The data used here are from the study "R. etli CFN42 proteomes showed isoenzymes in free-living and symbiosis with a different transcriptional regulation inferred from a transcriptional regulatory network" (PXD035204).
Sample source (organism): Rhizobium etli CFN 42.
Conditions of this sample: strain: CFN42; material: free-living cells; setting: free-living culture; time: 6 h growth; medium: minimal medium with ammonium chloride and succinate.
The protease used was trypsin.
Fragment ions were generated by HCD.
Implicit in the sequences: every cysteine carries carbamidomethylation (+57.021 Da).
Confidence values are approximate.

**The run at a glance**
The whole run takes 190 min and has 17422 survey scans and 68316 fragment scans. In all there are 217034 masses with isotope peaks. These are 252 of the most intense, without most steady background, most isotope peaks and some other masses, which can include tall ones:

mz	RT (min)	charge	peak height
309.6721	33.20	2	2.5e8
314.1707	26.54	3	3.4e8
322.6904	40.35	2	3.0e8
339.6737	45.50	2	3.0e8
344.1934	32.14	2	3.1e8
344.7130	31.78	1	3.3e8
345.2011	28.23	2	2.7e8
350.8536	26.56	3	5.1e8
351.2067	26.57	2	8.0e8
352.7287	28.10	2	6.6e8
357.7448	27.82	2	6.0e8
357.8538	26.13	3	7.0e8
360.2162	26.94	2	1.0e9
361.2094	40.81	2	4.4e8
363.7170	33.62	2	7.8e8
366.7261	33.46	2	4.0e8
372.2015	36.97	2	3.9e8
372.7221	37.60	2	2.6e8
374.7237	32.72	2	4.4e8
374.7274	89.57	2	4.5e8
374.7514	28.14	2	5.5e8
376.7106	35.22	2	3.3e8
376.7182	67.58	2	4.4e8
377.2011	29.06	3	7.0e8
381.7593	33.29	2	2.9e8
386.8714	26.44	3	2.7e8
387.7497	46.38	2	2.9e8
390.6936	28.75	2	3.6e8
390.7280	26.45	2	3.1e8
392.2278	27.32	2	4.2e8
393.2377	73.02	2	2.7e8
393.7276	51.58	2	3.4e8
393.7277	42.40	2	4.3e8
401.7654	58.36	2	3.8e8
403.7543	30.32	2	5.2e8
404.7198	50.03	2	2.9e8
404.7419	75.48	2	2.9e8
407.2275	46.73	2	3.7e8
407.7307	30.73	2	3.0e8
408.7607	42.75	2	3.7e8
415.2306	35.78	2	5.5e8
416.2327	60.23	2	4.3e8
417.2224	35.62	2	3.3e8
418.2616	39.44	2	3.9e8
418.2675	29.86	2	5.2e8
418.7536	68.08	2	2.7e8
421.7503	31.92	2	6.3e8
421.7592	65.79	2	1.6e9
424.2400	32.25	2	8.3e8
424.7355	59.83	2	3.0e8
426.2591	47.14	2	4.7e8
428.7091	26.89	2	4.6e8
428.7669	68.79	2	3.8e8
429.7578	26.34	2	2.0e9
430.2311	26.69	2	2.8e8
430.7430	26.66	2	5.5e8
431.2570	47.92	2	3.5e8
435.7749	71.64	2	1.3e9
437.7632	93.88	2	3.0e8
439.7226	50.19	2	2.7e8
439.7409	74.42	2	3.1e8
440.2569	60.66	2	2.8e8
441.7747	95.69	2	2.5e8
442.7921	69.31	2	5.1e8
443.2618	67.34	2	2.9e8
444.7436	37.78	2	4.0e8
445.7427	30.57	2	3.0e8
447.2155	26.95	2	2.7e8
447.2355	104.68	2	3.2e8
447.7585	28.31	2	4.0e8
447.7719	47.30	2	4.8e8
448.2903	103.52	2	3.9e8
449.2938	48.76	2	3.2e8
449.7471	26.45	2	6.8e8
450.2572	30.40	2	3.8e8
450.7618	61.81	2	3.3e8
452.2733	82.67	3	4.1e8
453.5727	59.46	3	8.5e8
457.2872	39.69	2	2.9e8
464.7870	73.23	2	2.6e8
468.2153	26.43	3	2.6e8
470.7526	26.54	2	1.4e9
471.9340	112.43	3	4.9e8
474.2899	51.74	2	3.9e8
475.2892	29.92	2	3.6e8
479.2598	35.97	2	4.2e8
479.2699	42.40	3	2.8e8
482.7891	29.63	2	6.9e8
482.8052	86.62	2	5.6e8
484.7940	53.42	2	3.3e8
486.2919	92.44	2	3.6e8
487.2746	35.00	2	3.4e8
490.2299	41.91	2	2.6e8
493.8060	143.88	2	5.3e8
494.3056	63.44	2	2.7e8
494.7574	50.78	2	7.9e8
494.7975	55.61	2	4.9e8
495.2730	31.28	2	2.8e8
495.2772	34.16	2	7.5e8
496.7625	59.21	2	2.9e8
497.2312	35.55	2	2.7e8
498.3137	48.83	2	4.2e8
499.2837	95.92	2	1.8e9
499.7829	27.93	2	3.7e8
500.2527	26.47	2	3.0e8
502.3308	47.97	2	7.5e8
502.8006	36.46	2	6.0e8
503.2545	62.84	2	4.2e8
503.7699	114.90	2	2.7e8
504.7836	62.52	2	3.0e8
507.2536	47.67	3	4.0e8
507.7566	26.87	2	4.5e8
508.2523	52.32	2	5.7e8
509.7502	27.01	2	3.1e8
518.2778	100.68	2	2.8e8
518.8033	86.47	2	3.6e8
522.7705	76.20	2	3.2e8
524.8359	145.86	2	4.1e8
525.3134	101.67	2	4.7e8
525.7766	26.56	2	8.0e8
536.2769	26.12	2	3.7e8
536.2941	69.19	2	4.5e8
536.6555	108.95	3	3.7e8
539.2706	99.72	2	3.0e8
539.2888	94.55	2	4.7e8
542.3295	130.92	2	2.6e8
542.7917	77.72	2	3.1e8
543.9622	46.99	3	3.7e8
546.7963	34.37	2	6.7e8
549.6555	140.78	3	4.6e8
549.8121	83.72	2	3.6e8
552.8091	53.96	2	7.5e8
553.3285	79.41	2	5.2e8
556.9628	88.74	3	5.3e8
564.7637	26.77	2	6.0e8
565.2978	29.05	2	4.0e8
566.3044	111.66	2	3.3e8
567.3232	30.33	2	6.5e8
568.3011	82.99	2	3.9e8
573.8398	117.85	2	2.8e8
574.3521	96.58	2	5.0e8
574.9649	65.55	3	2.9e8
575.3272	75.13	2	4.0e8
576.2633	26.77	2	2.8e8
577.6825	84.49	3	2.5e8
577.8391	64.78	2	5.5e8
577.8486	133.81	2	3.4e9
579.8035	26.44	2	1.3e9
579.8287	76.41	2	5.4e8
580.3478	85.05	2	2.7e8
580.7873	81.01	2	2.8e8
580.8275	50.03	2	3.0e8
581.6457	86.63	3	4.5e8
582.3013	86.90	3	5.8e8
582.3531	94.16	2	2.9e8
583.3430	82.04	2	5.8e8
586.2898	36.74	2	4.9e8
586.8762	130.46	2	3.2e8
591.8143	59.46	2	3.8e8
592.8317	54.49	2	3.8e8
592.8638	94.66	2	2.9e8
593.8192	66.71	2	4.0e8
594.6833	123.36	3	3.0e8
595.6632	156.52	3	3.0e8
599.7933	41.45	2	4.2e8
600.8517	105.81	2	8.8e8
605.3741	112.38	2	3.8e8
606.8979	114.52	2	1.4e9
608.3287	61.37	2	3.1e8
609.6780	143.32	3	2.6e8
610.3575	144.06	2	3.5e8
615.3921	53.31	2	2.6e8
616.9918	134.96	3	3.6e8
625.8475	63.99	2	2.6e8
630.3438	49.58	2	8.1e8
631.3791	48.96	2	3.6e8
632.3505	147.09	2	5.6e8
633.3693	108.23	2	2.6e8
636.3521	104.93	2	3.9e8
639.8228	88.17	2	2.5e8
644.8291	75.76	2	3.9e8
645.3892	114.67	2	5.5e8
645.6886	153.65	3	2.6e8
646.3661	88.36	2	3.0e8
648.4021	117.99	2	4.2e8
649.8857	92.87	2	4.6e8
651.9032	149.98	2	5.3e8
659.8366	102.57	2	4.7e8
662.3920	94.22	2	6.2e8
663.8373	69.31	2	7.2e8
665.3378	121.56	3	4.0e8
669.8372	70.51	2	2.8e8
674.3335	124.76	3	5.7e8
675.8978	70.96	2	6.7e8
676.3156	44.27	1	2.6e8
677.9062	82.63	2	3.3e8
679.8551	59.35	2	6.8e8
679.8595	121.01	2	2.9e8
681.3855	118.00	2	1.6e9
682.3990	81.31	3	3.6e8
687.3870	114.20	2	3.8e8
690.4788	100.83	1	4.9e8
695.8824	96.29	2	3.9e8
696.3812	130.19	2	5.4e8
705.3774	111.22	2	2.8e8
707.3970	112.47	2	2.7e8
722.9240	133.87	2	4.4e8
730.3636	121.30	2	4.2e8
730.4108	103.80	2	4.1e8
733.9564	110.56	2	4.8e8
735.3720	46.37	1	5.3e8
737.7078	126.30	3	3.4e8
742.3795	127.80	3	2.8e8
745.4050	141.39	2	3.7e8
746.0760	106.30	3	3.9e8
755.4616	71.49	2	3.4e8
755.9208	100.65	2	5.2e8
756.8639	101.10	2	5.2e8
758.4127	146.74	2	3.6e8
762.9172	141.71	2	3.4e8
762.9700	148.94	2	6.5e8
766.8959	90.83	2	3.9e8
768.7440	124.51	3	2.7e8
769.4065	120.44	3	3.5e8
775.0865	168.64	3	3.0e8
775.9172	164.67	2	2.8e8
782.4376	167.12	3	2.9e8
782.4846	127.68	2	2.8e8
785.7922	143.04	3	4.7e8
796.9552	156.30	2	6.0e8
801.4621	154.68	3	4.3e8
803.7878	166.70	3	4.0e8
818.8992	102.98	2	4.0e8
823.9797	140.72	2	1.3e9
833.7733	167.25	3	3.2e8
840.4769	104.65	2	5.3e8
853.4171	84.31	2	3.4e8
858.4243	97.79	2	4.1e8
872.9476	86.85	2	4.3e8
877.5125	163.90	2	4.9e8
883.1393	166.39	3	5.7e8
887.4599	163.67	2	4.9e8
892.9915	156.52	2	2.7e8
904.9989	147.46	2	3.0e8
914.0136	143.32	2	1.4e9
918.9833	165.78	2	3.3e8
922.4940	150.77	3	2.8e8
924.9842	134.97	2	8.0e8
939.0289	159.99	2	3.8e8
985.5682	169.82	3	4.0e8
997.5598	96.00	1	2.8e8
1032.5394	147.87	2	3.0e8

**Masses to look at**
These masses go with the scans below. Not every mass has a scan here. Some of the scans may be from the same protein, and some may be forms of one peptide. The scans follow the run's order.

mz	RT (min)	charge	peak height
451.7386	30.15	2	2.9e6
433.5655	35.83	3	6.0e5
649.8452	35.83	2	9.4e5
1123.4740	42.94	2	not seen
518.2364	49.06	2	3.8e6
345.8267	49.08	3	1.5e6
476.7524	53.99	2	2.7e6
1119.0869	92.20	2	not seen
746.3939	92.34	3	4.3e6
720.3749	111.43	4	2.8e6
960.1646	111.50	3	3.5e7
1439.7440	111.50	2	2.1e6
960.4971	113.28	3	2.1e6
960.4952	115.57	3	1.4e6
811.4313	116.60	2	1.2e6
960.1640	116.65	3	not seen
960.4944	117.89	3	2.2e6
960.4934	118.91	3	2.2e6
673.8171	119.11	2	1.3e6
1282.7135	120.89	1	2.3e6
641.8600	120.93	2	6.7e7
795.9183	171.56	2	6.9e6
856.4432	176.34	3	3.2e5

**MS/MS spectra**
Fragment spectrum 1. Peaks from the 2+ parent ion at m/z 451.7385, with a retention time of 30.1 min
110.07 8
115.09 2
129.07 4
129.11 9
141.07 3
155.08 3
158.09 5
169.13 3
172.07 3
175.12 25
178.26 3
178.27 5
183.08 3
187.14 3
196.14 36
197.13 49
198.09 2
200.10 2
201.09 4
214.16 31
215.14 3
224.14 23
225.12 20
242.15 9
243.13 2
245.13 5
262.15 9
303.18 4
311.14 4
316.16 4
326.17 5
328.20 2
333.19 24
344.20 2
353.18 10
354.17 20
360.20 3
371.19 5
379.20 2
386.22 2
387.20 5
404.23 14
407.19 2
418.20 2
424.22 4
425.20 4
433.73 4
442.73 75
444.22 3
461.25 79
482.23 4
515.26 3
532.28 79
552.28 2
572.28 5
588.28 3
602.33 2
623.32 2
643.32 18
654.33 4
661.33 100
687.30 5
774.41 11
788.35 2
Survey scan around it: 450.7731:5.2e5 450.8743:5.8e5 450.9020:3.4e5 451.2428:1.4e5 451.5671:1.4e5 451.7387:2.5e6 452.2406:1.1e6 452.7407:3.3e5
Proposed sequence: QLEAGAASR
Posterior probability: 99%
Interpreted peaks:
175.12 y1
262.15 y2
333.19 y3
404.23 y4
461.25 y5
532.28 y6
661.33 y7
774.41 y8
242.15 b2
371.19 b3
158.09 y1-NH3
245.13 y2-NH3
316.16 y3-NH3
386.22 y4-H2O
387.20 y4-NH3
444.22 y5-NH3
515.26 y6-NH3
643.32 y7-H2O
379.20 y8-NH3^2+
224.14 b2-H2O
225.12 b2-NH3
353.18 b3-H2O
354.17 b3-NH3
424.22 b4-H2O
425.20 b4-NH3
482.23 b5-NH3
552.28 b6-H2O
623.32 b7-H2O
214.16 a2
442.73 parent-H2O^2+
129.07 int. AG
183.08 int. EA-H2O
200.10 int. AGA
201.09 int. EA
215.14 int. LE-CO
243.13 int. LE

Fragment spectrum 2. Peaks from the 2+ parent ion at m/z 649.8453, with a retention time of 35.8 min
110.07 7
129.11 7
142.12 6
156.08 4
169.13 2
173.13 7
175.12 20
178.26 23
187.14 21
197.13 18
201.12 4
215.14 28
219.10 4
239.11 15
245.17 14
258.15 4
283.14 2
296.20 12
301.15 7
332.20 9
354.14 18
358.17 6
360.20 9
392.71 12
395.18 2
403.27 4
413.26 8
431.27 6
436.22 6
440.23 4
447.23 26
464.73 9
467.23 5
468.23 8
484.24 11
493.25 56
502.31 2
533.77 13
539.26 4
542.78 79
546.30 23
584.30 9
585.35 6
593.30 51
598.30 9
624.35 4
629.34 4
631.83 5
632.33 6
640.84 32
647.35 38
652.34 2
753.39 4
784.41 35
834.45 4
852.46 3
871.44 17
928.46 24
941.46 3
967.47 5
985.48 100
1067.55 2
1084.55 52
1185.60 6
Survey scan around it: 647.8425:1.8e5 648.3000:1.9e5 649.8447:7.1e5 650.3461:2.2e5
Proposed sequence: LTVGGSHTVSGQR
Posterior probability: 99%
Interpreted peaks:
175.12 y1
360.20 y3
447.23 y4
546.30 y5
647.35 y6
784.41 y7
392.71 y7^2+
871.44 y8
436.22 y8^2+
928.46 y9
464.73 y9^2+
985.48 y10
493.25 y10^2+
1084.55 y11
542.78 y11^2+
1185.60 y12
593.30 y12^2+
215.14 b2
652.34 b7
753.39 b8
852.46 b9
629.34 y6-H2O
967.47 y10-H2O
484.24 y10-H2O^2+
533.77 y11-H2O^2+
584.30 y12-H2O^2+
197.13 b2-H2O
296.20 b3-H2O
834.45 b9-H2O
187.14 a2
624.35 a7
640.84 parent-H2O^2+
173.13 int. TV-CO
201.12 int. TV
239.11 int. HT
258.15 int. TVG
301.15 int. VGGS
110.07 imm(H)

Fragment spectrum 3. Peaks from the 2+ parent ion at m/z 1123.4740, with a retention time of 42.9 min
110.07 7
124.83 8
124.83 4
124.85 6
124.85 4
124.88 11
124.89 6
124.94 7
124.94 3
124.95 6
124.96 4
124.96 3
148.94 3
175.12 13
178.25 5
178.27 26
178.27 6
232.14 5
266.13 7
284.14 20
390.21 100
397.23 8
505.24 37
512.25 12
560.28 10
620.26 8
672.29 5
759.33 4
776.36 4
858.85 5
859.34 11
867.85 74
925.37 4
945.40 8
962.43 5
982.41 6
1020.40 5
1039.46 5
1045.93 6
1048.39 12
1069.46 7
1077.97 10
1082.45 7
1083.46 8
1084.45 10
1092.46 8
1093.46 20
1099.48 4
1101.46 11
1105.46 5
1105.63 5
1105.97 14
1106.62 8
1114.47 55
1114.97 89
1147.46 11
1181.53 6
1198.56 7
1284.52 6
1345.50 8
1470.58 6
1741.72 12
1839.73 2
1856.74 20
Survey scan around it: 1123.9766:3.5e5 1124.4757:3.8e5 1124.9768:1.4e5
Proposed sequence: none found

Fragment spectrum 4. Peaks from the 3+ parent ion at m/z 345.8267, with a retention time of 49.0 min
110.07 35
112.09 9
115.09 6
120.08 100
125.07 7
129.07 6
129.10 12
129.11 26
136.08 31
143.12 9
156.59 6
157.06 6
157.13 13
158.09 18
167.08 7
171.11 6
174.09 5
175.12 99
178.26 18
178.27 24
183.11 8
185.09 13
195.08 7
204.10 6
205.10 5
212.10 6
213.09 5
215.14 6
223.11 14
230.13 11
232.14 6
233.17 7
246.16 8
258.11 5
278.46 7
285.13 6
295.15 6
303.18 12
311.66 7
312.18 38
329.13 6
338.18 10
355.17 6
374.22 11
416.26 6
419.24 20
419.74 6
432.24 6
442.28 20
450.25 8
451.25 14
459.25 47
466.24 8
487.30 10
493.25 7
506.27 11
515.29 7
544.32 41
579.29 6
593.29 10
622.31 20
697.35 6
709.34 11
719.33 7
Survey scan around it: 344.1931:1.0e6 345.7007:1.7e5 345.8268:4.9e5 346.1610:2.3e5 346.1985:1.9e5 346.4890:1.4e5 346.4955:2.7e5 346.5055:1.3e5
Proposed sequence: DPNSYFHR
Posterior probability: 99%
Interpreted peaks:
175.12 y1
312.18 y2
156.59 y2^2+
459.25 y3
230.13 y3^2+
622.31 y4
311.66 y4^2+
709.34 y5
355.17 y5^2+
213.09 b2
158.09 y1-NH3
295.15 y2-NH3
195.08 b2-H2O
185.09 a2
212.10 int. PN
285.13 int. FH
110.07 imm(H)
112.09 imm(R-NH3)
120.08 imm(F)
136.08 imm(Y)

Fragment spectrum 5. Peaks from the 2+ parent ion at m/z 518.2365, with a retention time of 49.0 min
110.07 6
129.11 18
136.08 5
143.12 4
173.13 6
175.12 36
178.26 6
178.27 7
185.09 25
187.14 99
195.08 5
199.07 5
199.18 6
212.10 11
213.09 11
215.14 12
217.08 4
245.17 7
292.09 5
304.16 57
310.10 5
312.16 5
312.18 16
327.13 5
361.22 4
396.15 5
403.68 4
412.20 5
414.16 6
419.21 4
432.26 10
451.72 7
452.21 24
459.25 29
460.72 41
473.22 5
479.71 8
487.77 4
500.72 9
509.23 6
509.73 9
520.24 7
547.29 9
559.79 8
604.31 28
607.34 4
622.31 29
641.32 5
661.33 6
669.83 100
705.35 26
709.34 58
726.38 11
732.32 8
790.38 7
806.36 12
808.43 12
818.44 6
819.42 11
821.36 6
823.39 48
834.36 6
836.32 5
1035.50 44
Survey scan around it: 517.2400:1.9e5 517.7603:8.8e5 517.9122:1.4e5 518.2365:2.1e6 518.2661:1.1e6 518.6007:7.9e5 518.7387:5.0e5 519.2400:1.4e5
The same neutral mass as scan 4, in a different charge state and at about the same time. The peaks in common include scan 4's b2, y1, y2, y3, y4 and y5.
Proposed sequence: DPNSYFHR
Posterior probability: 99%
Interpreted peaks:
175.12 y1
312.18 y2
459.25 y3
622.31 y4
709.34 y5
823.39 y6
412.20 y6^2+
460.72 y7^2+
213.09 b2
327.13 b3
414.16 b4
806.36 y6-NH3
403.68 y6-NH3^2+
451.72 y7-H2O^2+
452.21 y7-NH3^2+
195.08 b2-H2O
310.10 b3-NH3
396.15 b4-H2O
185.09 a2
509.23 parent-H2O^2+
509.73 parent-NH3^2+
110.07 imm(H)
136.08 imm(Y)

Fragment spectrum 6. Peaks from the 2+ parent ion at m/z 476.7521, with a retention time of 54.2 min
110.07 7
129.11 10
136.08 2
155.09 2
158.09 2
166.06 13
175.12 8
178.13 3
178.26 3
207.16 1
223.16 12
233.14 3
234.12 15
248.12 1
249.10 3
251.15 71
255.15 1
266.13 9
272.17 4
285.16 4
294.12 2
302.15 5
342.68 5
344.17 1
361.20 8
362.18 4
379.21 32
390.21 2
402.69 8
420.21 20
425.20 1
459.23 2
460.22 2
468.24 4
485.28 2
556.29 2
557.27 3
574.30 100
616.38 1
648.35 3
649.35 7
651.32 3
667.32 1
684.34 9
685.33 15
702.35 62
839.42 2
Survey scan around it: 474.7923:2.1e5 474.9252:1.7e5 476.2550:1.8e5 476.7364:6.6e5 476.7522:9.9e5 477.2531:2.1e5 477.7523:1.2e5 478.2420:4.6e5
Proposed sequence: LHQGGTSPR
Posterior probability: 60%
Next best: HLQGGTSPR [15%]
These differ by one swap of neighbours.
Interpreted peaks (best match):
175.12 y1
272.17 y2
574.30 y6
702.35 y7
839.42 y8
420.21 y8^2+
251.15 b2
379.21 b3
158.09 y1-NH3
255.15 y2-NH3
556.29 y6-H2O
557.27 y6-NH3
684.34 y7-H2O
685.33 y7-NH3
342.68 y7-H2O^2+
233.14 b2-H2O
361.20 b3-H2O
362.18 b3-NH3
223.16 a2
468.24 parent-NH3^2+
266.13 int. HQ
110.07 imm(H)

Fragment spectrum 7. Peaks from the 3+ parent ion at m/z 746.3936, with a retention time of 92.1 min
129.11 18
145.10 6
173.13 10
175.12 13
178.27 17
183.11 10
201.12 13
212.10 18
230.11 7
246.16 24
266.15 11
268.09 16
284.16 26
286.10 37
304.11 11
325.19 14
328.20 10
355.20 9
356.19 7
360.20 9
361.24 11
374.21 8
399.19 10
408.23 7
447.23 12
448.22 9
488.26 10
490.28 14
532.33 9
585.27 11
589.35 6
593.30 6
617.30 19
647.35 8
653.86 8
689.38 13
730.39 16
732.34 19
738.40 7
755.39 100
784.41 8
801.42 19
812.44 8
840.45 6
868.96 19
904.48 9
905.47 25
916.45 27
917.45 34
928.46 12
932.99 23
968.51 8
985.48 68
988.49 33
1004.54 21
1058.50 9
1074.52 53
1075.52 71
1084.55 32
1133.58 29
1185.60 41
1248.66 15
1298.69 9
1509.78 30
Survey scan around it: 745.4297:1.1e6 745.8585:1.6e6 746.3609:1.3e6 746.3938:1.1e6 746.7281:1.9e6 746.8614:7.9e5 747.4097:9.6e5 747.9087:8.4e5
Against scan 2, this peptide measures about 938.48 Da heavier. The peaks in common include that scan's y4, y6, y7, y9, y10, y11, y12 and y12^2+.
Proposed sequence: VTTAGAGGLPNLTVGGSHTVSGQR
Posterior probability: 99%
Interpreted peaks:
175.12 y1
360.20 y3
447.23 y4
647.35 y6
784.41 y7
928.46 y9
985.48 y10
1084.55 y11
1185.60 y12
593.30 y12^2+
1298.69 y13
1509.78 y15
755.39 y15^2+
840.45 y17^2+
868.96 y18^2+
904.48 y19^2+
932.99 y20^2+
968.51 y21^2+
201.12 b2
183.11 b2-H2O
284.16 b3-H2O
355.20 b4-H2O
173.13 a2
212.10 int. PN
230.11 int. TAG
325.19 int. LPN

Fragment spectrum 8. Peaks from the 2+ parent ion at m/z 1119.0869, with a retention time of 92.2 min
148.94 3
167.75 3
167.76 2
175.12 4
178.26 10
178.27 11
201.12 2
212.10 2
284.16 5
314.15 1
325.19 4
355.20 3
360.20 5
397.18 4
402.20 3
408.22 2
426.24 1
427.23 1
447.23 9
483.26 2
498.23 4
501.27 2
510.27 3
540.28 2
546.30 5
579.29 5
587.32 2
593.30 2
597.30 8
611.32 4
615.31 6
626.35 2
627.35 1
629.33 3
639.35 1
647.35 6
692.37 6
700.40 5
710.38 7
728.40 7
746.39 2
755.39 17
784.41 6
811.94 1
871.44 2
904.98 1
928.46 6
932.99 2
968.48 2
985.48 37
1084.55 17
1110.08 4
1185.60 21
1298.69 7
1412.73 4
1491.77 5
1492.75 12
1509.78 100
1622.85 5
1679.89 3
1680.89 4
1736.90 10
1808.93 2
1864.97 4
The same neutral mass as scan 7, in a different charge state and at about the same time. Shared peaks include scan 7's y10, y11, y12, y12^2+, y13, y15, y15^2+ and y20^2+.
Proposed sequence: VTTAGAGGLPNLTVGGSHTVSGQR
Posterior probability: 99%
Interpreted peaks:
175.12 y1
360.20 y3
447.23 y4
546.30 y5
647.35 y6
784.41 y7
871.44 y8
928.46 y9
985.48 y10
1084.55 y11
1185.60 y12
593.30 y12^2+
1298.69 y13
1412.73 y14
1509.78 y15
755.39 y15^2+
811.94 y16^2+
1679.89 y17
1736.90 y18
1864.97 y20
932.99 y20^2+
201.12 b2
501.27 b6
615.31 b8
728.40 b9
1491.77 y15-H2O
1492.75 y15-NH3
746.39 y15-H2O^2+
284.16 b3-H2O
355.20 b4-H2O
483.26 b6-H2O
540.28 b7-H2O
597.30 b8-H2O
710.38 b9-H2O
587.32 a8
700.40 a9
1110.08 parent-H2O^2+
212.10 int. PN
325.19 int. LPN
426.24 int. PNLT
1680.89 y17 13C

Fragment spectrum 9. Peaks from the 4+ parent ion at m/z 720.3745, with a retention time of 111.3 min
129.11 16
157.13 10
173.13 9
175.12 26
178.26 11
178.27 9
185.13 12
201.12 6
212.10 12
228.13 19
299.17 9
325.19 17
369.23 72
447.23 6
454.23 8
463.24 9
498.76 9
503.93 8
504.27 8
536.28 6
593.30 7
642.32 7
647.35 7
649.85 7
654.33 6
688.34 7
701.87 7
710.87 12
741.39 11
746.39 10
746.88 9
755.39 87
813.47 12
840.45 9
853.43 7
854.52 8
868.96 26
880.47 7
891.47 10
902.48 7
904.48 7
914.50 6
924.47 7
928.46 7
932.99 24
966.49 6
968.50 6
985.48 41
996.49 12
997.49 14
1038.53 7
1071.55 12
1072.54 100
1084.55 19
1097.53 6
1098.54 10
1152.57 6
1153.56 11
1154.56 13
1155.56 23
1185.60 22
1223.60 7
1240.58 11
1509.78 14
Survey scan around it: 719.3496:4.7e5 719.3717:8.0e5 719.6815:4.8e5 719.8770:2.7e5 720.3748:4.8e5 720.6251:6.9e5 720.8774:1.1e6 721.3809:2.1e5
Against scan 8, the neutral mass is about 641.31 Da heavier. The peaks in common include that scan's y9, y10, y11, y12, y12^2+, y15, y15^2+ and y20^2+.
Proposed sequence: INAASANVTTAGAGGLPNLTVGGSHTVSGQR
Posterior probability: 99%
Interpreted peaks:
175.12 y1
447.23 y4
647.35 y6
928.46 y9
985.48 y10
1084.55 y11
1185.60 y12
593.30 y12^2+
649.85 y13^2+
1509.78 y15
755.39 y15^2+
503.93 y15^3+
840.45 y17^2+
868.96 y18^2+
904.48 y19^2+
932.99 y20^2+
968.50 y21^2+
746.39 y24^3+
228.13 b2
299.17 b3
642.32 b7
741.39 b8
1071.55 b12
853.43 y8-H2O
746.88 y15-NH3^2+
924.47 y20-NH3^2+
997.49 b11-NH3
173.13 int. VT-CO
201.12 int. VT
212.10 int. PN
325.19 int. LPN
504.27 y15^3+ 13C

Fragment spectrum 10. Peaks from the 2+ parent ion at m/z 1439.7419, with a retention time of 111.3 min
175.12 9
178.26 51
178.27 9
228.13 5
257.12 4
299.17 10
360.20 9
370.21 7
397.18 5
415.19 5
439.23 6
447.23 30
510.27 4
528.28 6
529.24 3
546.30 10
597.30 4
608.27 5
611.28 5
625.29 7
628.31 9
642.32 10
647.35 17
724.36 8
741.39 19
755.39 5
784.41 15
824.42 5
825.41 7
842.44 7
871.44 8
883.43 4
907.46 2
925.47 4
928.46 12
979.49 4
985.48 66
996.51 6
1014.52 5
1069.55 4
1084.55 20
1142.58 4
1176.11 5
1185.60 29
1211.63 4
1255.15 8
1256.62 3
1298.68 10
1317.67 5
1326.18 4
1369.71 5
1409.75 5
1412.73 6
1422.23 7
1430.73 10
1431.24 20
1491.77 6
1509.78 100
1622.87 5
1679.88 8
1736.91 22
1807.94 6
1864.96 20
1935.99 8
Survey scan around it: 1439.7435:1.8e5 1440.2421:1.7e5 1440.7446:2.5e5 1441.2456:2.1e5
Same neutral mass as scan 9, at another charge and at about the same time. Shared peaks include scan 9's y4, y6, y9, y10, y11, y12, y15 and y15^2+.
Proposed sequence: INAASANVTTAGAGGLPNLTVGGSHTVSGQR
Posterior probability: 99%
Interpreted peaks:
175.12 y1
360.20 y3
447.23 y4
546.30 y5
647.35 y6
784.41 y7
871.44 y8
928.46 y9
985.48 y10
1084.55 y11
1185.60 y12
1298.68 y13
1412.73 y14
1509.78 y15
755.39 y15^2+
1622.87 y16
1679.88 y17
1736.91 y18
1807.94 y19
1864.96 y20
1935.99 y21
1069.55 y23^2+
1176.11 y25^2+
1211.63 y26^2+
1255.15 y27^2+
1326.18 y29^2+
228.13 b2
299.17 b3
370.21 b4
528.28 b6
642.32 b7
741.39 b8
842.44 b9
1014.52 b11
1142.58 b13
1256.62 b15
1369.71 b16
1491.77 y15-H2O
1317.67 y29-NH3^2+
439.23 b5-H2O
510.27 b6-H2O
625.29 b7-NH3
724.36 b8-NH3
824.42 b9-H2O
825.41 b9-NH3
925.47 b10-H2O
996.51 b11-H2O
1430.73 parent-H2O^2+
1431.24 parent-NH3^2+
257.12 int. NAA

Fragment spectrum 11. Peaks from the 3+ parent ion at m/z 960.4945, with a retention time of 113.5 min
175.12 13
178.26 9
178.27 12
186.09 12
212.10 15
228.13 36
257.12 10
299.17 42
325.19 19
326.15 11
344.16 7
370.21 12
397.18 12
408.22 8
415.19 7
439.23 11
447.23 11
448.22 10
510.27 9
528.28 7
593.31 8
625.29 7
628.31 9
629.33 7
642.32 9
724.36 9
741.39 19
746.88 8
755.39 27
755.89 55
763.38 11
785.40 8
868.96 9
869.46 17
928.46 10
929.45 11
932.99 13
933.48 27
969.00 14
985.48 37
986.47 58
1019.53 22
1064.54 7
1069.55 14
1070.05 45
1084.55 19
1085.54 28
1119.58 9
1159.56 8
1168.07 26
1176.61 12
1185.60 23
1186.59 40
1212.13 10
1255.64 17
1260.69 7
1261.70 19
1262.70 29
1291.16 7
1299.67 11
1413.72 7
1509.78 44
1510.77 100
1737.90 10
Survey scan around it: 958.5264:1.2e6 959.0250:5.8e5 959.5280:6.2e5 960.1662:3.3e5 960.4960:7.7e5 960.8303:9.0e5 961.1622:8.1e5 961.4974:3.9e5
Against scan 10, the neutral mass is about 0.99 Da heavier. Shared peaks include scan 10's b2, b3, b4, b6, b7, b8 and y1. Moved by the same mass: scan 10's y4 to 448.22, y7 to 785.40, y9 to 929.45, y10 to 986.47, y11 to 1085.54.
Proposed sequence: INAASANVTTAGAGGLPNLTVGGSHTVSGQ(+0.98)R
Posterior probability: 90%
Interpreted peaks:
175.12 y1
448.22 y4
785.40 y7
929.45 y9
986.47 y10
1085.54 y11
1186.59 y12
1299.67 y13
1413.72 y14
1510.77 y15
755.89 y15^2+
1737.90 y18
869.46 y18^2+
933.48 y20^2+
969.00 y21^2+
1019.53 y22^2+
1070.05 y23^2+
1119.58 y24^2+
1176.61 y25^2+
1212.13 y26^2+
1255.64 y27^2+
1291.16 y28^2+
228.13 b2
299.17 b3
370.21 b4
528.28 b6
642.32 b7
741.39 b8
344.16 y3-NH3
746.88 y15-H2O^2+
439.23 b5-H2O
510.27 b6-H2O
625.29 b7-NH3
724.36 b8-NH3
186.09 int. NA
212.10 int. PN
257.12 int. NAA
325.19 int. LPN
326.15 int. SHT

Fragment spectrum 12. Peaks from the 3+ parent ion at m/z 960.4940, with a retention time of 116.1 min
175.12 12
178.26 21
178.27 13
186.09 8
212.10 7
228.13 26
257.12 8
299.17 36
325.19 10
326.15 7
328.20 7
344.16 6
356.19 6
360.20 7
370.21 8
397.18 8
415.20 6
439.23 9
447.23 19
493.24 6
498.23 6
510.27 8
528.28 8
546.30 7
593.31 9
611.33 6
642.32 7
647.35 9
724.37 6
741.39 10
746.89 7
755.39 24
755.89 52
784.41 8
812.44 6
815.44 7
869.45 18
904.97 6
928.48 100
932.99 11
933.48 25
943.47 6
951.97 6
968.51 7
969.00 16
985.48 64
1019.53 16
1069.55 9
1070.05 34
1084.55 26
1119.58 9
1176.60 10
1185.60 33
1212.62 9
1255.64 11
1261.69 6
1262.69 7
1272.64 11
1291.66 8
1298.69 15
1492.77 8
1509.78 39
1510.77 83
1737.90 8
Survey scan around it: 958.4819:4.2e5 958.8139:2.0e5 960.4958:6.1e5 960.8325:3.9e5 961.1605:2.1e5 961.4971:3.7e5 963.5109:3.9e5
The same precursor as scan 11, but 3 min later. A modification may sit on another residue here, which would move the fragments between the two sites. Shared peaks include that scan's y18^2+, y20^2+, y21^2+, y22^2+, y23^2+, y24^2+, y25^2+ and y27^2+.
Proposed sequence: INAASANVTTAGAGGLPN(+0.98)LTVGGSHTVSGQR
Posterior probability: 95%
Interpreted peaks:
175.12 y1
360.20 y3
447.23 y4
546.30 y5
647.35 y6
784.41 y7
985.48 y10
493.24 y10^2+
1084.55 y11
1185.60 y12
593.31 y12^2+
1298.69 y13
1510.77 y15
755.89 y15^2+
812.44 y16^2+
1737.90 y18
869.45 y18^2+
904.97 y19^2+
933.48 y20^2+
969.00 y21^2+
1019.53 y22^2+
1070.05 y23^2+
1119.58 y24^2+
1176.60 y25^2+
1255.64 y27^2+
228.13 b2
299.17 b3
370.21 b4
528.28 b6
642.32 b7
741.39 b8
1492.77 y15-H2O
746.89 y15-H2O^2+
439.23 b5-H2O
510.27 b6-H2O
724.37 b8-NH3
186.09 int. NA
257.12 int. NAA
325.19 int. GGLP
326.15 int. SHT
344.16 int. NAAS

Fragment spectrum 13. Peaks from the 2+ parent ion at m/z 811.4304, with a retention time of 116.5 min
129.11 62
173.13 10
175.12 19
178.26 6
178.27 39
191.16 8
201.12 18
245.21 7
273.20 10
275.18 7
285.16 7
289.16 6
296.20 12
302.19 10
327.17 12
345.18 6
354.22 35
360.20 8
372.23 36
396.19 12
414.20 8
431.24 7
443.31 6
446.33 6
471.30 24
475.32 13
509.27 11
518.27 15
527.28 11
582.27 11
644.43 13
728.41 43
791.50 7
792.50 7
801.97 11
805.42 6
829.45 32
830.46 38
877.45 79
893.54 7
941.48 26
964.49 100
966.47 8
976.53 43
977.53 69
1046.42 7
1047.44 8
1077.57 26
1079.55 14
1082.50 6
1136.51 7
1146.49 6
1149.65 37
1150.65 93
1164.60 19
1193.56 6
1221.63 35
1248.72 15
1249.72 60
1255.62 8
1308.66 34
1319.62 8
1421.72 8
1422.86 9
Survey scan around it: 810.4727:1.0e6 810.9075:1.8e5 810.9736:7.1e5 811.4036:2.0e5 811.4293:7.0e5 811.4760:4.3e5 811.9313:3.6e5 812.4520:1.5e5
Proposed sequence: ISLSGSISPSYINQR
Posterior probability: 99%
Interpreted peaks:
175.12 y1
877.45 y7
964.49 y8
1077.57 y9
1164.60 y10
1221.63 y11
1308.66 y12
201.12 b2
296.20 b3-H2O
527.28 b6-H2O
173.13 a2
345.18 int. SLSG

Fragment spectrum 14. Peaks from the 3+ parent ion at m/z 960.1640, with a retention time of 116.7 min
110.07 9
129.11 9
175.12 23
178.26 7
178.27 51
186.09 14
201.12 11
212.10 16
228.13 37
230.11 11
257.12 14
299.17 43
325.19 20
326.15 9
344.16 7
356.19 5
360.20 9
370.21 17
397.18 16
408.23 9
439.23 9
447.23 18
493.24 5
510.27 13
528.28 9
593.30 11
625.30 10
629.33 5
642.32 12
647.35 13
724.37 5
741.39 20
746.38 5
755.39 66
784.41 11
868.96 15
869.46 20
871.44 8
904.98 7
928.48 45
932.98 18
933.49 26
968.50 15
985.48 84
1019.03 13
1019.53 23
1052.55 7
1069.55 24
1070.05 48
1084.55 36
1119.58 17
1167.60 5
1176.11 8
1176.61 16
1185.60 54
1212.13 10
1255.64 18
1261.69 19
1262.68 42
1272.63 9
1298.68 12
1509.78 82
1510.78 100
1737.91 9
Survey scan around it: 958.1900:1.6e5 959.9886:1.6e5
The same neutral mass as scan 10, at another charge, but 5 min later. The peaks in common include that scan's y10, y11, y12, y13, y15, y15^2+, y23^2+ and y25^2+.
Proposed sequence: INAASANVTTAGAGGLPNLTVGGSHTVSGQR
Posterior probability: 99%
Interpreted peaks:
175.12 y1
360.20 y3
447.23 y4
647.35 y6
784.41 y7
871.44 y8
985.48 y10
493.24 y10^2+
1084.55 y11
1185.60 y12
593.30 y12^2+
1298.68 y13
1509.78 y15
755.39 y15^2+
868.96 y18^2+
932.98 y20^2+
968.50 y21^2+
1019.03 y22^2+
1069.55 y23^2+
1176.11 y25^2+
228.13 b2
299.17 b3
370.21 b4
528.28 b6
642.32 b7
741.39 b8
746.38 y15-H2O^2+
439.23 b5-H2O
510.27 b6-H2O
625.30 b7-NH3
724.37 b8-NH3
186.09 int. NA
201.12 int. VT
212.10 int. PN
230.11 int. AAS
257.12 int. NAA
325.19 int. LPN
326.15 int. SHT
110.07 imm(H)
869.46 y18^2+ 13C
933.49 y20^2+ 13C
1019.53 y22^2+ 13C
1070.05 y23^2+ 13C
1176.61 y25^2+ 13C
1510.78 y15 13C

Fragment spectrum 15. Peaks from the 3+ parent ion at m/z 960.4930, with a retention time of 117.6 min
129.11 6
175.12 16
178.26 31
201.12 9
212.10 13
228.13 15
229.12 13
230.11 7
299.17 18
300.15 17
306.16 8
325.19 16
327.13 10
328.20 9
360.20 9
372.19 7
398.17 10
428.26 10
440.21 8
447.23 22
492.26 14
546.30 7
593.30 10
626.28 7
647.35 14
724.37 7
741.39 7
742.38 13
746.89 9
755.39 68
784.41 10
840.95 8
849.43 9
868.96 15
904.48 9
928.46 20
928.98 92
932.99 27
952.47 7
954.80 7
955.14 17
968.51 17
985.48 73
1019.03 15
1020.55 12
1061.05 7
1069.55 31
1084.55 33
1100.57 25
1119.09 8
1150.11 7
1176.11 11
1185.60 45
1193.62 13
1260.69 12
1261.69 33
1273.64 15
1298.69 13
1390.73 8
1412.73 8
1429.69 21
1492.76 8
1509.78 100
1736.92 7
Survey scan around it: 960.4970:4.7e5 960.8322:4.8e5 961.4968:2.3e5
The same precursor as scan 12. A modification may sit on another residue here, which would move the fragments between the two sites. Shared peaks include scan 12's y5, y6, y7, y10, y11, y12, y12^2+ and y13.
Proposed sequence: IN(+0.98)AASANVTTAGAGGLPNLTVGGSHTVSGQR
Posterior probability: 90%
Interpreted peaks:
175.12 y1
360.20 y3
447.23 y4
546.30 y5
647.35 y6
784.41 y7
928.46 y9
985.48 y10
1084.55 y11
1185.60 y12
593.30 y12^2+
1298.69 y13
1412.73 y14
1509.78 y15
755.39 y15^2+
1736.92 y18
868.96 y18^2+
904.48 y19^2+
932.99 y20^2+
968.51 y21^2+
1019.03 y22^2+
1069.55 y23^2+
1119.09 y24^2+
1176.11 y25^2+
229.12 b2
300.15 b3
742.38 b8
1492.76 y15-NH3
746.89 y15-NH3^2+
1061.05 y23-NH3^2+
440.21 b5-H2O
626.28 b7-NH3
724.37 b8-H2O
201.12 a2
212.10 int. PN
228.13 int. NL
230.11 int. AAS
299.17 int. AGGL
325.19 int. LPN
372.19 int. SANV

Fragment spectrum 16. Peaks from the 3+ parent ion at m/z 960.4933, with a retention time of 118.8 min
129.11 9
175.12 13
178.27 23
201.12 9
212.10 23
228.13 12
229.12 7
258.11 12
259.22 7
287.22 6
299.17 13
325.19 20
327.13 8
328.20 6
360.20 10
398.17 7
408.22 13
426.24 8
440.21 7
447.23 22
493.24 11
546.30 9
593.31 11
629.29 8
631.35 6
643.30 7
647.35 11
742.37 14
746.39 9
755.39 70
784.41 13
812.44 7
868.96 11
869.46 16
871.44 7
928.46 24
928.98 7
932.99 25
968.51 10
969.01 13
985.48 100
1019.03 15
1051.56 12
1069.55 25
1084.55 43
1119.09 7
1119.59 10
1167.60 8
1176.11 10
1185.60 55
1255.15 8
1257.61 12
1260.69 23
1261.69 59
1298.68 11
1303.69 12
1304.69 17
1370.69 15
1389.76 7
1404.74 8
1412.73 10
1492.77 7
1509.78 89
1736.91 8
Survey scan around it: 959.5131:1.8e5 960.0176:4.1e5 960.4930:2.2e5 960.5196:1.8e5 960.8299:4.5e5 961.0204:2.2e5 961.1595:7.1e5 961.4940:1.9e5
Proposed sequence: IN(+0.98)AASANVTTAGAGGLPNLTVGGSHTVSGQR
Posterior probability: 40%
Next best: INAASAN(+0.98)VTTAGAGGLPNLTVGGSHTVSGQR [10%]
Positional isomers that this scan does not fully resolve.
Interpreted peaks (best match):
175.12 y1
360.20 y3
447.23 y4
546.30 y5
647.35 y6
784.41 y7
871.44 y8
928.46 y9
985.48 y10
493.24 y10^2+
1084.55 y11
1185.60 y12
593.31 y12^2+
1298.68 y13
1412.73 y14
1509.78 y15
755.39 y15^2+
1736.91 y18
868.96 y18^2+
932.99 y20^2+
968.51 y21^2+
1019.03 y22^2+
1069.55 y23^2+
1119.09 y24^2+
1176.11 y25^2+
1255.15 y27^2+
229.12 b2
643.30 b7
742.37 b8
1257.61 b15
1370.69 b16
1167.60 b26^2+
746.39 y15-H2O^2+
440.21 b5-H2O
201.12 a2
212.10 int. PN
228.13 int. NL
258.11 int. N(+0.98)AA
299.17 int. AGGL
325.19 int. LPN
426.24 int. PNLT
869.46 y18^2+ 13C
969.01 y21^2+ 13C
1119.59 y24^2+ 13C

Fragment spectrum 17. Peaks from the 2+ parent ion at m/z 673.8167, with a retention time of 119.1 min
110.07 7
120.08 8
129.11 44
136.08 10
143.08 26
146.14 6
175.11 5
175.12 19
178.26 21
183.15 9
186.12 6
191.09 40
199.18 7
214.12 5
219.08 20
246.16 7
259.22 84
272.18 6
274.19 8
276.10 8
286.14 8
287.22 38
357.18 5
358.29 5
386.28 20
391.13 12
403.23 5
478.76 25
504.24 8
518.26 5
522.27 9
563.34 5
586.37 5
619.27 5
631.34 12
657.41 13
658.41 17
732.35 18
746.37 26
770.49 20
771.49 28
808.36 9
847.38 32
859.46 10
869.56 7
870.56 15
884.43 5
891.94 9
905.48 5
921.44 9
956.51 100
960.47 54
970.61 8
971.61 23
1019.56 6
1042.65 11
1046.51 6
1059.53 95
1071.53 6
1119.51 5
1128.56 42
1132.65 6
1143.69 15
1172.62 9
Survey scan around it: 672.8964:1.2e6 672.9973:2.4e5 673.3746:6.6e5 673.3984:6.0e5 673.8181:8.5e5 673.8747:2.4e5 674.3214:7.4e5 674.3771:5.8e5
Proposed sequence: SMGDPIDLDEVR
Posterior probability: 99%
Interpreted peaks:
175.12 y1
274.19 y2
403.23 y3
518.26 y4
631.34 y5
746.37 y6
859.46 y7
956.51 y8
478.76 y8^2+
1071.53 y9
1128.56 y10
219.08 b2
276.10 b3
391.13 b4
191.09 a2

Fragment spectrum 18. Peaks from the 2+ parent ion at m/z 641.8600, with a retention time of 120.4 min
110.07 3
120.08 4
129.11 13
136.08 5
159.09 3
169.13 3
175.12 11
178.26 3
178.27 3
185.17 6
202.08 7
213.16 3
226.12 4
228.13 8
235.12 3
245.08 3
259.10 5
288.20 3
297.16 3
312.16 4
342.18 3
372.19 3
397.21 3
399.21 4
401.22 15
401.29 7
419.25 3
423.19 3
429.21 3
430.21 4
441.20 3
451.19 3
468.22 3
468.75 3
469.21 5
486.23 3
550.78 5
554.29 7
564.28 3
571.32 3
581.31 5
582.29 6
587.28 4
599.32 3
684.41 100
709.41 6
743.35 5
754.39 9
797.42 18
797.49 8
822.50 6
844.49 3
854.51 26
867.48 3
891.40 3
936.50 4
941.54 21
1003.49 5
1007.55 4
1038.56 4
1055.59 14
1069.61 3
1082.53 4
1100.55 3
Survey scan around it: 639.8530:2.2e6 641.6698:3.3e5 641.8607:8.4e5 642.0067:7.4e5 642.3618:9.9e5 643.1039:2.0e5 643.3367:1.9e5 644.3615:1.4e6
Proposed sequence: GGINSGIPADLIR
Posterior probability: 99%
Interpreted peaks:
175.12 y1
288.20 y2
401.29 y3
684.41 y6
797.49 y7
854.51 y8
941.54 y9
1055.59 y10
228.13 b3
342.18 b4
429.21 b5
486.23 b6
599.32 b7
419.25 y8-NH3^2+
1038.56 y10-NH3
468.22 b6-H2O
469.21 b6-NH3
581.31 b7-H2O
582.29 b7-NH3
571.32 a7
202.08 int. NS
259.10 int. NSG
372.19 int. GINS
397.21 int. IPAD
Probable second peptide in the scan: HPYTAALLSATPIADPER (3+), giving b2 235.12, y3 401.22, y5 587.28, b7 754.39, y7 797.42, b8 867.48

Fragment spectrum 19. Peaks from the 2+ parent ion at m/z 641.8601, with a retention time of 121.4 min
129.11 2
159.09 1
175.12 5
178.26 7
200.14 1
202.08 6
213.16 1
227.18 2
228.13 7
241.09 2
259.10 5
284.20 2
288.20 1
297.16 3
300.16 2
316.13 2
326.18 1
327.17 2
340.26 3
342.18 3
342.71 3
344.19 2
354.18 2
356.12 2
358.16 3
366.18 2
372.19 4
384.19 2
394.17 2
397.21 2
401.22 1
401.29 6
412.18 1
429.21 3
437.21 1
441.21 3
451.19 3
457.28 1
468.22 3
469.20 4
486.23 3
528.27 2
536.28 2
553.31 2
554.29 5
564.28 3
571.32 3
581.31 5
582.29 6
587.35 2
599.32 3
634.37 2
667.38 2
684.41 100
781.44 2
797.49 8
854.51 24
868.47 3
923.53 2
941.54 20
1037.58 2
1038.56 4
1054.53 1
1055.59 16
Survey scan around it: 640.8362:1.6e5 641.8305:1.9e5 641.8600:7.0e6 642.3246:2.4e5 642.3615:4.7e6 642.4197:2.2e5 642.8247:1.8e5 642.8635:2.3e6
Same precursor as scan 18. Recurring here: scan 18's y1, y2, y3, y6, y7, y8, y9 and y10.
Proposed sequence: GGINSGIPADLIR
Posterior probability: 99%
Interpreted peaks:
175.12 y1
288.20 y2
401.29 y3
587.35 y5
684.41 y6
342.71 y6^2+
797.49 y7
854.51 y8
941.54 y9
1055.59 y10
228.13 b3
342.18 b4
429.21 b5
486.23 b6
599.32 b7
667.38 y6-NH3
923.53 y9-H2O
1037.58 y10-H2O
1038.56 y10-NH3
412.18 b5-NH3
468.22 b6-H2O
469.20 b6-NH3
581.31 b7-H2O
582.29 b7-NH3
200.14 a3
401.22 a5
571.32 a7
202.08 int. NS
227.18 int. LI
241.09 int. NSG-H2O
259.10 int. NSG
300.16 int. ADL
372.19 int. GINS
397.21 int. IPAD

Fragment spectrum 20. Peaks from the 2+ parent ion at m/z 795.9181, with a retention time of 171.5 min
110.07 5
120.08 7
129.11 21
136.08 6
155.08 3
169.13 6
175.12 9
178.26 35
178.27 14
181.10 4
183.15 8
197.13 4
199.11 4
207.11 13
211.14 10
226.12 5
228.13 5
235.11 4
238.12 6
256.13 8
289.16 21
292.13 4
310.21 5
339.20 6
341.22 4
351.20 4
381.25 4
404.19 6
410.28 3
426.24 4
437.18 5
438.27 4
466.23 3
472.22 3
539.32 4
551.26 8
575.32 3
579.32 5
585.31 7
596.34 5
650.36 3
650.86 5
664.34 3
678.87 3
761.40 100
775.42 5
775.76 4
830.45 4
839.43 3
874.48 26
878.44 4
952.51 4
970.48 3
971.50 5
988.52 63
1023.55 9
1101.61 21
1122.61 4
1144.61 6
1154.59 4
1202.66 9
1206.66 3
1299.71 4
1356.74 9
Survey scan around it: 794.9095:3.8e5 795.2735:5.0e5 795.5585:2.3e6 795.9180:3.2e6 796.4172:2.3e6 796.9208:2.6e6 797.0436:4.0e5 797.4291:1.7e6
Proposed sequence: SFGPTLNLPIFDGGR
Posterior probability: 99%
Interpreted peaks:
175.12 y1
289.16 y3
404.19 y4
551.26 y5
664.34 y6
761.40 y7
874.48 y8
988.52 y9
1101.61 y10
1202.66 y11
1299.71 y12
650.36 y12^2+
1356.74 y13
678.87 y13^2+
235.11 b2
292.13 b3
830.45 b8
971.50 y9-NH3
472.22 b5-H2O
585.31 b6-H2O
1023.55 b10-NH3
207.11 a2
155.08 int. GP
181.10 int. PT-H2O
183.15 int. LP-CO
199.11 int. PT
211.14 int. LP
228.13 int. LN
238.12 int. GPT-H2O
256.13 int. GPT
341.22 int. LNL
426.24 int. PTLN
438.27 int. LNLP
539.32 int. PTLNL
120.08 imm(F)
650.86 y12^2+ 13C

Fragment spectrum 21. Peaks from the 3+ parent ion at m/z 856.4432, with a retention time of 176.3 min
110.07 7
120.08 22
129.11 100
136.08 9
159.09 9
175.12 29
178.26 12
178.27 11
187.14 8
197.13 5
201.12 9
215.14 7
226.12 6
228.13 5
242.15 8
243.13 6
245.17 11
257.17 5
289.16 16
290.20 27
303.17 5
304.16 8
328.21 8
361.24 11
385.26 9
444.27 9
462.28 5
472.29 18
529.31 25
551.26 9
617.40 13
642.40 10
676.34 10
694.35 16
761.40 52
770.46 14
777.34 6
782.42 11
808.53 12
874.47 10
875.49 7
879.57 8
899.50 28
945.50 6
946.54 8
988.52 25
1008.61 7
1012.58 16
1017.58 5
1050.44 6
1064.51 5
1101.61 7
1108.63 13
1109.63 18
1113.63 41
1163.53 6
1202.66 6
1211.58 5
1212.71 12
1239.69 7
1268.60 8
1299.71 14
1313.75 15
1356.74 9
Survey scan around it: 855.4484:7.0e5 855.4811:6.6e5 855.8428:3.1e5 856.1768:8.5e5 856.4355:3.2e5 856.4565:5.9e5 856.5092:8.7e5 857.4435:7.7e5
Against scan 20, the neutral mass is about 976.49 Da heavier. Recurring here: scan 20's y5, y7, y8, y9, y10, y11, y12 and y13. Shifted by that mass: that scan's b2 to 1211.58 (b11 here), b3 to 1268.60 (b12 here).
Proposed sequence: GIHGDLTPWSFGPTLNLPIFDGGR
Posterior probability: 99%
Interpreted peaks:
175.12 y1
289.16 y3
551.26 y5
761.40 y7
874.47 y8
988.52 y9
1101.61 y10
1202.66 y11
1299.71 y12
1356.74 y13
694.35 b7
1064.51 b10
1211.58 b11
1268.60 b12
676.34 b7-H2O
110.07 imm(H)
120.08 imm(F)
159.09 imm(W)

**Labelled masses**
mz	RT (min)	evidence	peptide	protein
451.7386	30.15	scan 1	QLEAGAASR	nodTch
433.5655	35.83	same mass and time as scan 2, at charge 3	LTVGGSHTVSGQR	nodTch
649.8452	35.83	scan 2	LTVGGSHTVSGQR	nodTch
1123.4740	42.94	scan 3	no label	-
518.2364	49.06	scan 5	DPNSYFHR	coaA
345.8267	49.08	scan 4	DPNSYFHR	coaA
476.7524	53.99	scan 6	LHQGGTSPR (uncertain)	-
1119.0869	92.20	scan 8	VTTAGAGGLPNLTVGGSHTVSGQR	nodTch
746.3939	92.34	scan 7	VTTAGAGGLPNLTVGGSHTVSGQR	nodTch
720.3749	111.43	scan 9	INAASANVTTAGAGGLPNLTVGGSHTVSGQR	nodTch
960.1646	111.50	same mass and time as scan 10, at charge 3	INAASANVTTAGAGGLPNLTVGGSHTVSGQR	nodTch
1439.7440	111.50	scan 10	INAASANVTTAGAGGLPNLTVGGSHTVSGQR	nodTch
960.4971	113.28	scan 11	INAASANVTTAGAGGLPNLTVGGSHTVSGQ(+0.98)R	nodTch
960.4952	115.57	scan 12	INAASANVTTAGAGGLPN(+0.98)LTVGGSHTVSGQR	nodTch
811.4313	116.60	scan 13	ISLSGSISPSYINQR	nodTch
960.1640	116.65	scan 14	INAASANVTTAGAGGLPNLTVGGSHTVSGQR	nodTch
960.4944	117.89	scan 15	IN(+0.98)AASANVTTAGAGGLPNLTVGGSHTVSGQR	nodTch
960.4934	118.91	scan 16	IN(+0.98)AASANVTTAGAGGLPNLTVGGSHTVSGQR (only a guess)	nodTch, if the peptide is right
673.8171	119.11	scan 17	SMGDPIDLDEVR	coaA
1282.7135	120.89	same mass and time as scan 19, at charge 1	GGINSGIPADLIR	nodTch
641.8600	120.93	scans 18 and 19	GGINSGIPADLIR	nodTch
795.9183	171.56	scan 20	SFGPTLNLPIFDGGR	nodTch
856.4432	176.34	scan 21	GIHGDLTPWSFGPTLNLPIFDGGR	nodTch

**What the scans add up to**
- Scans 1, 2, 7, 8, 9, 10, 11, 12, 13, 14, 15, 18, 19, 20 and 21: 8 peptides of Nodulation protein (Outer membrane efflux protein) (nodTch, Q2K4R6). These scans cover residues 81-111, 203-211, 268-280 and 310-348 of its 478 residues. Scan 16 may belong here too.
- Scans 4, 5 and 17: 2 peptides of Pantothenate kinase (coaA, Q2KE63). These scans cover residues 54-65 and 268-275 of its 331 residues.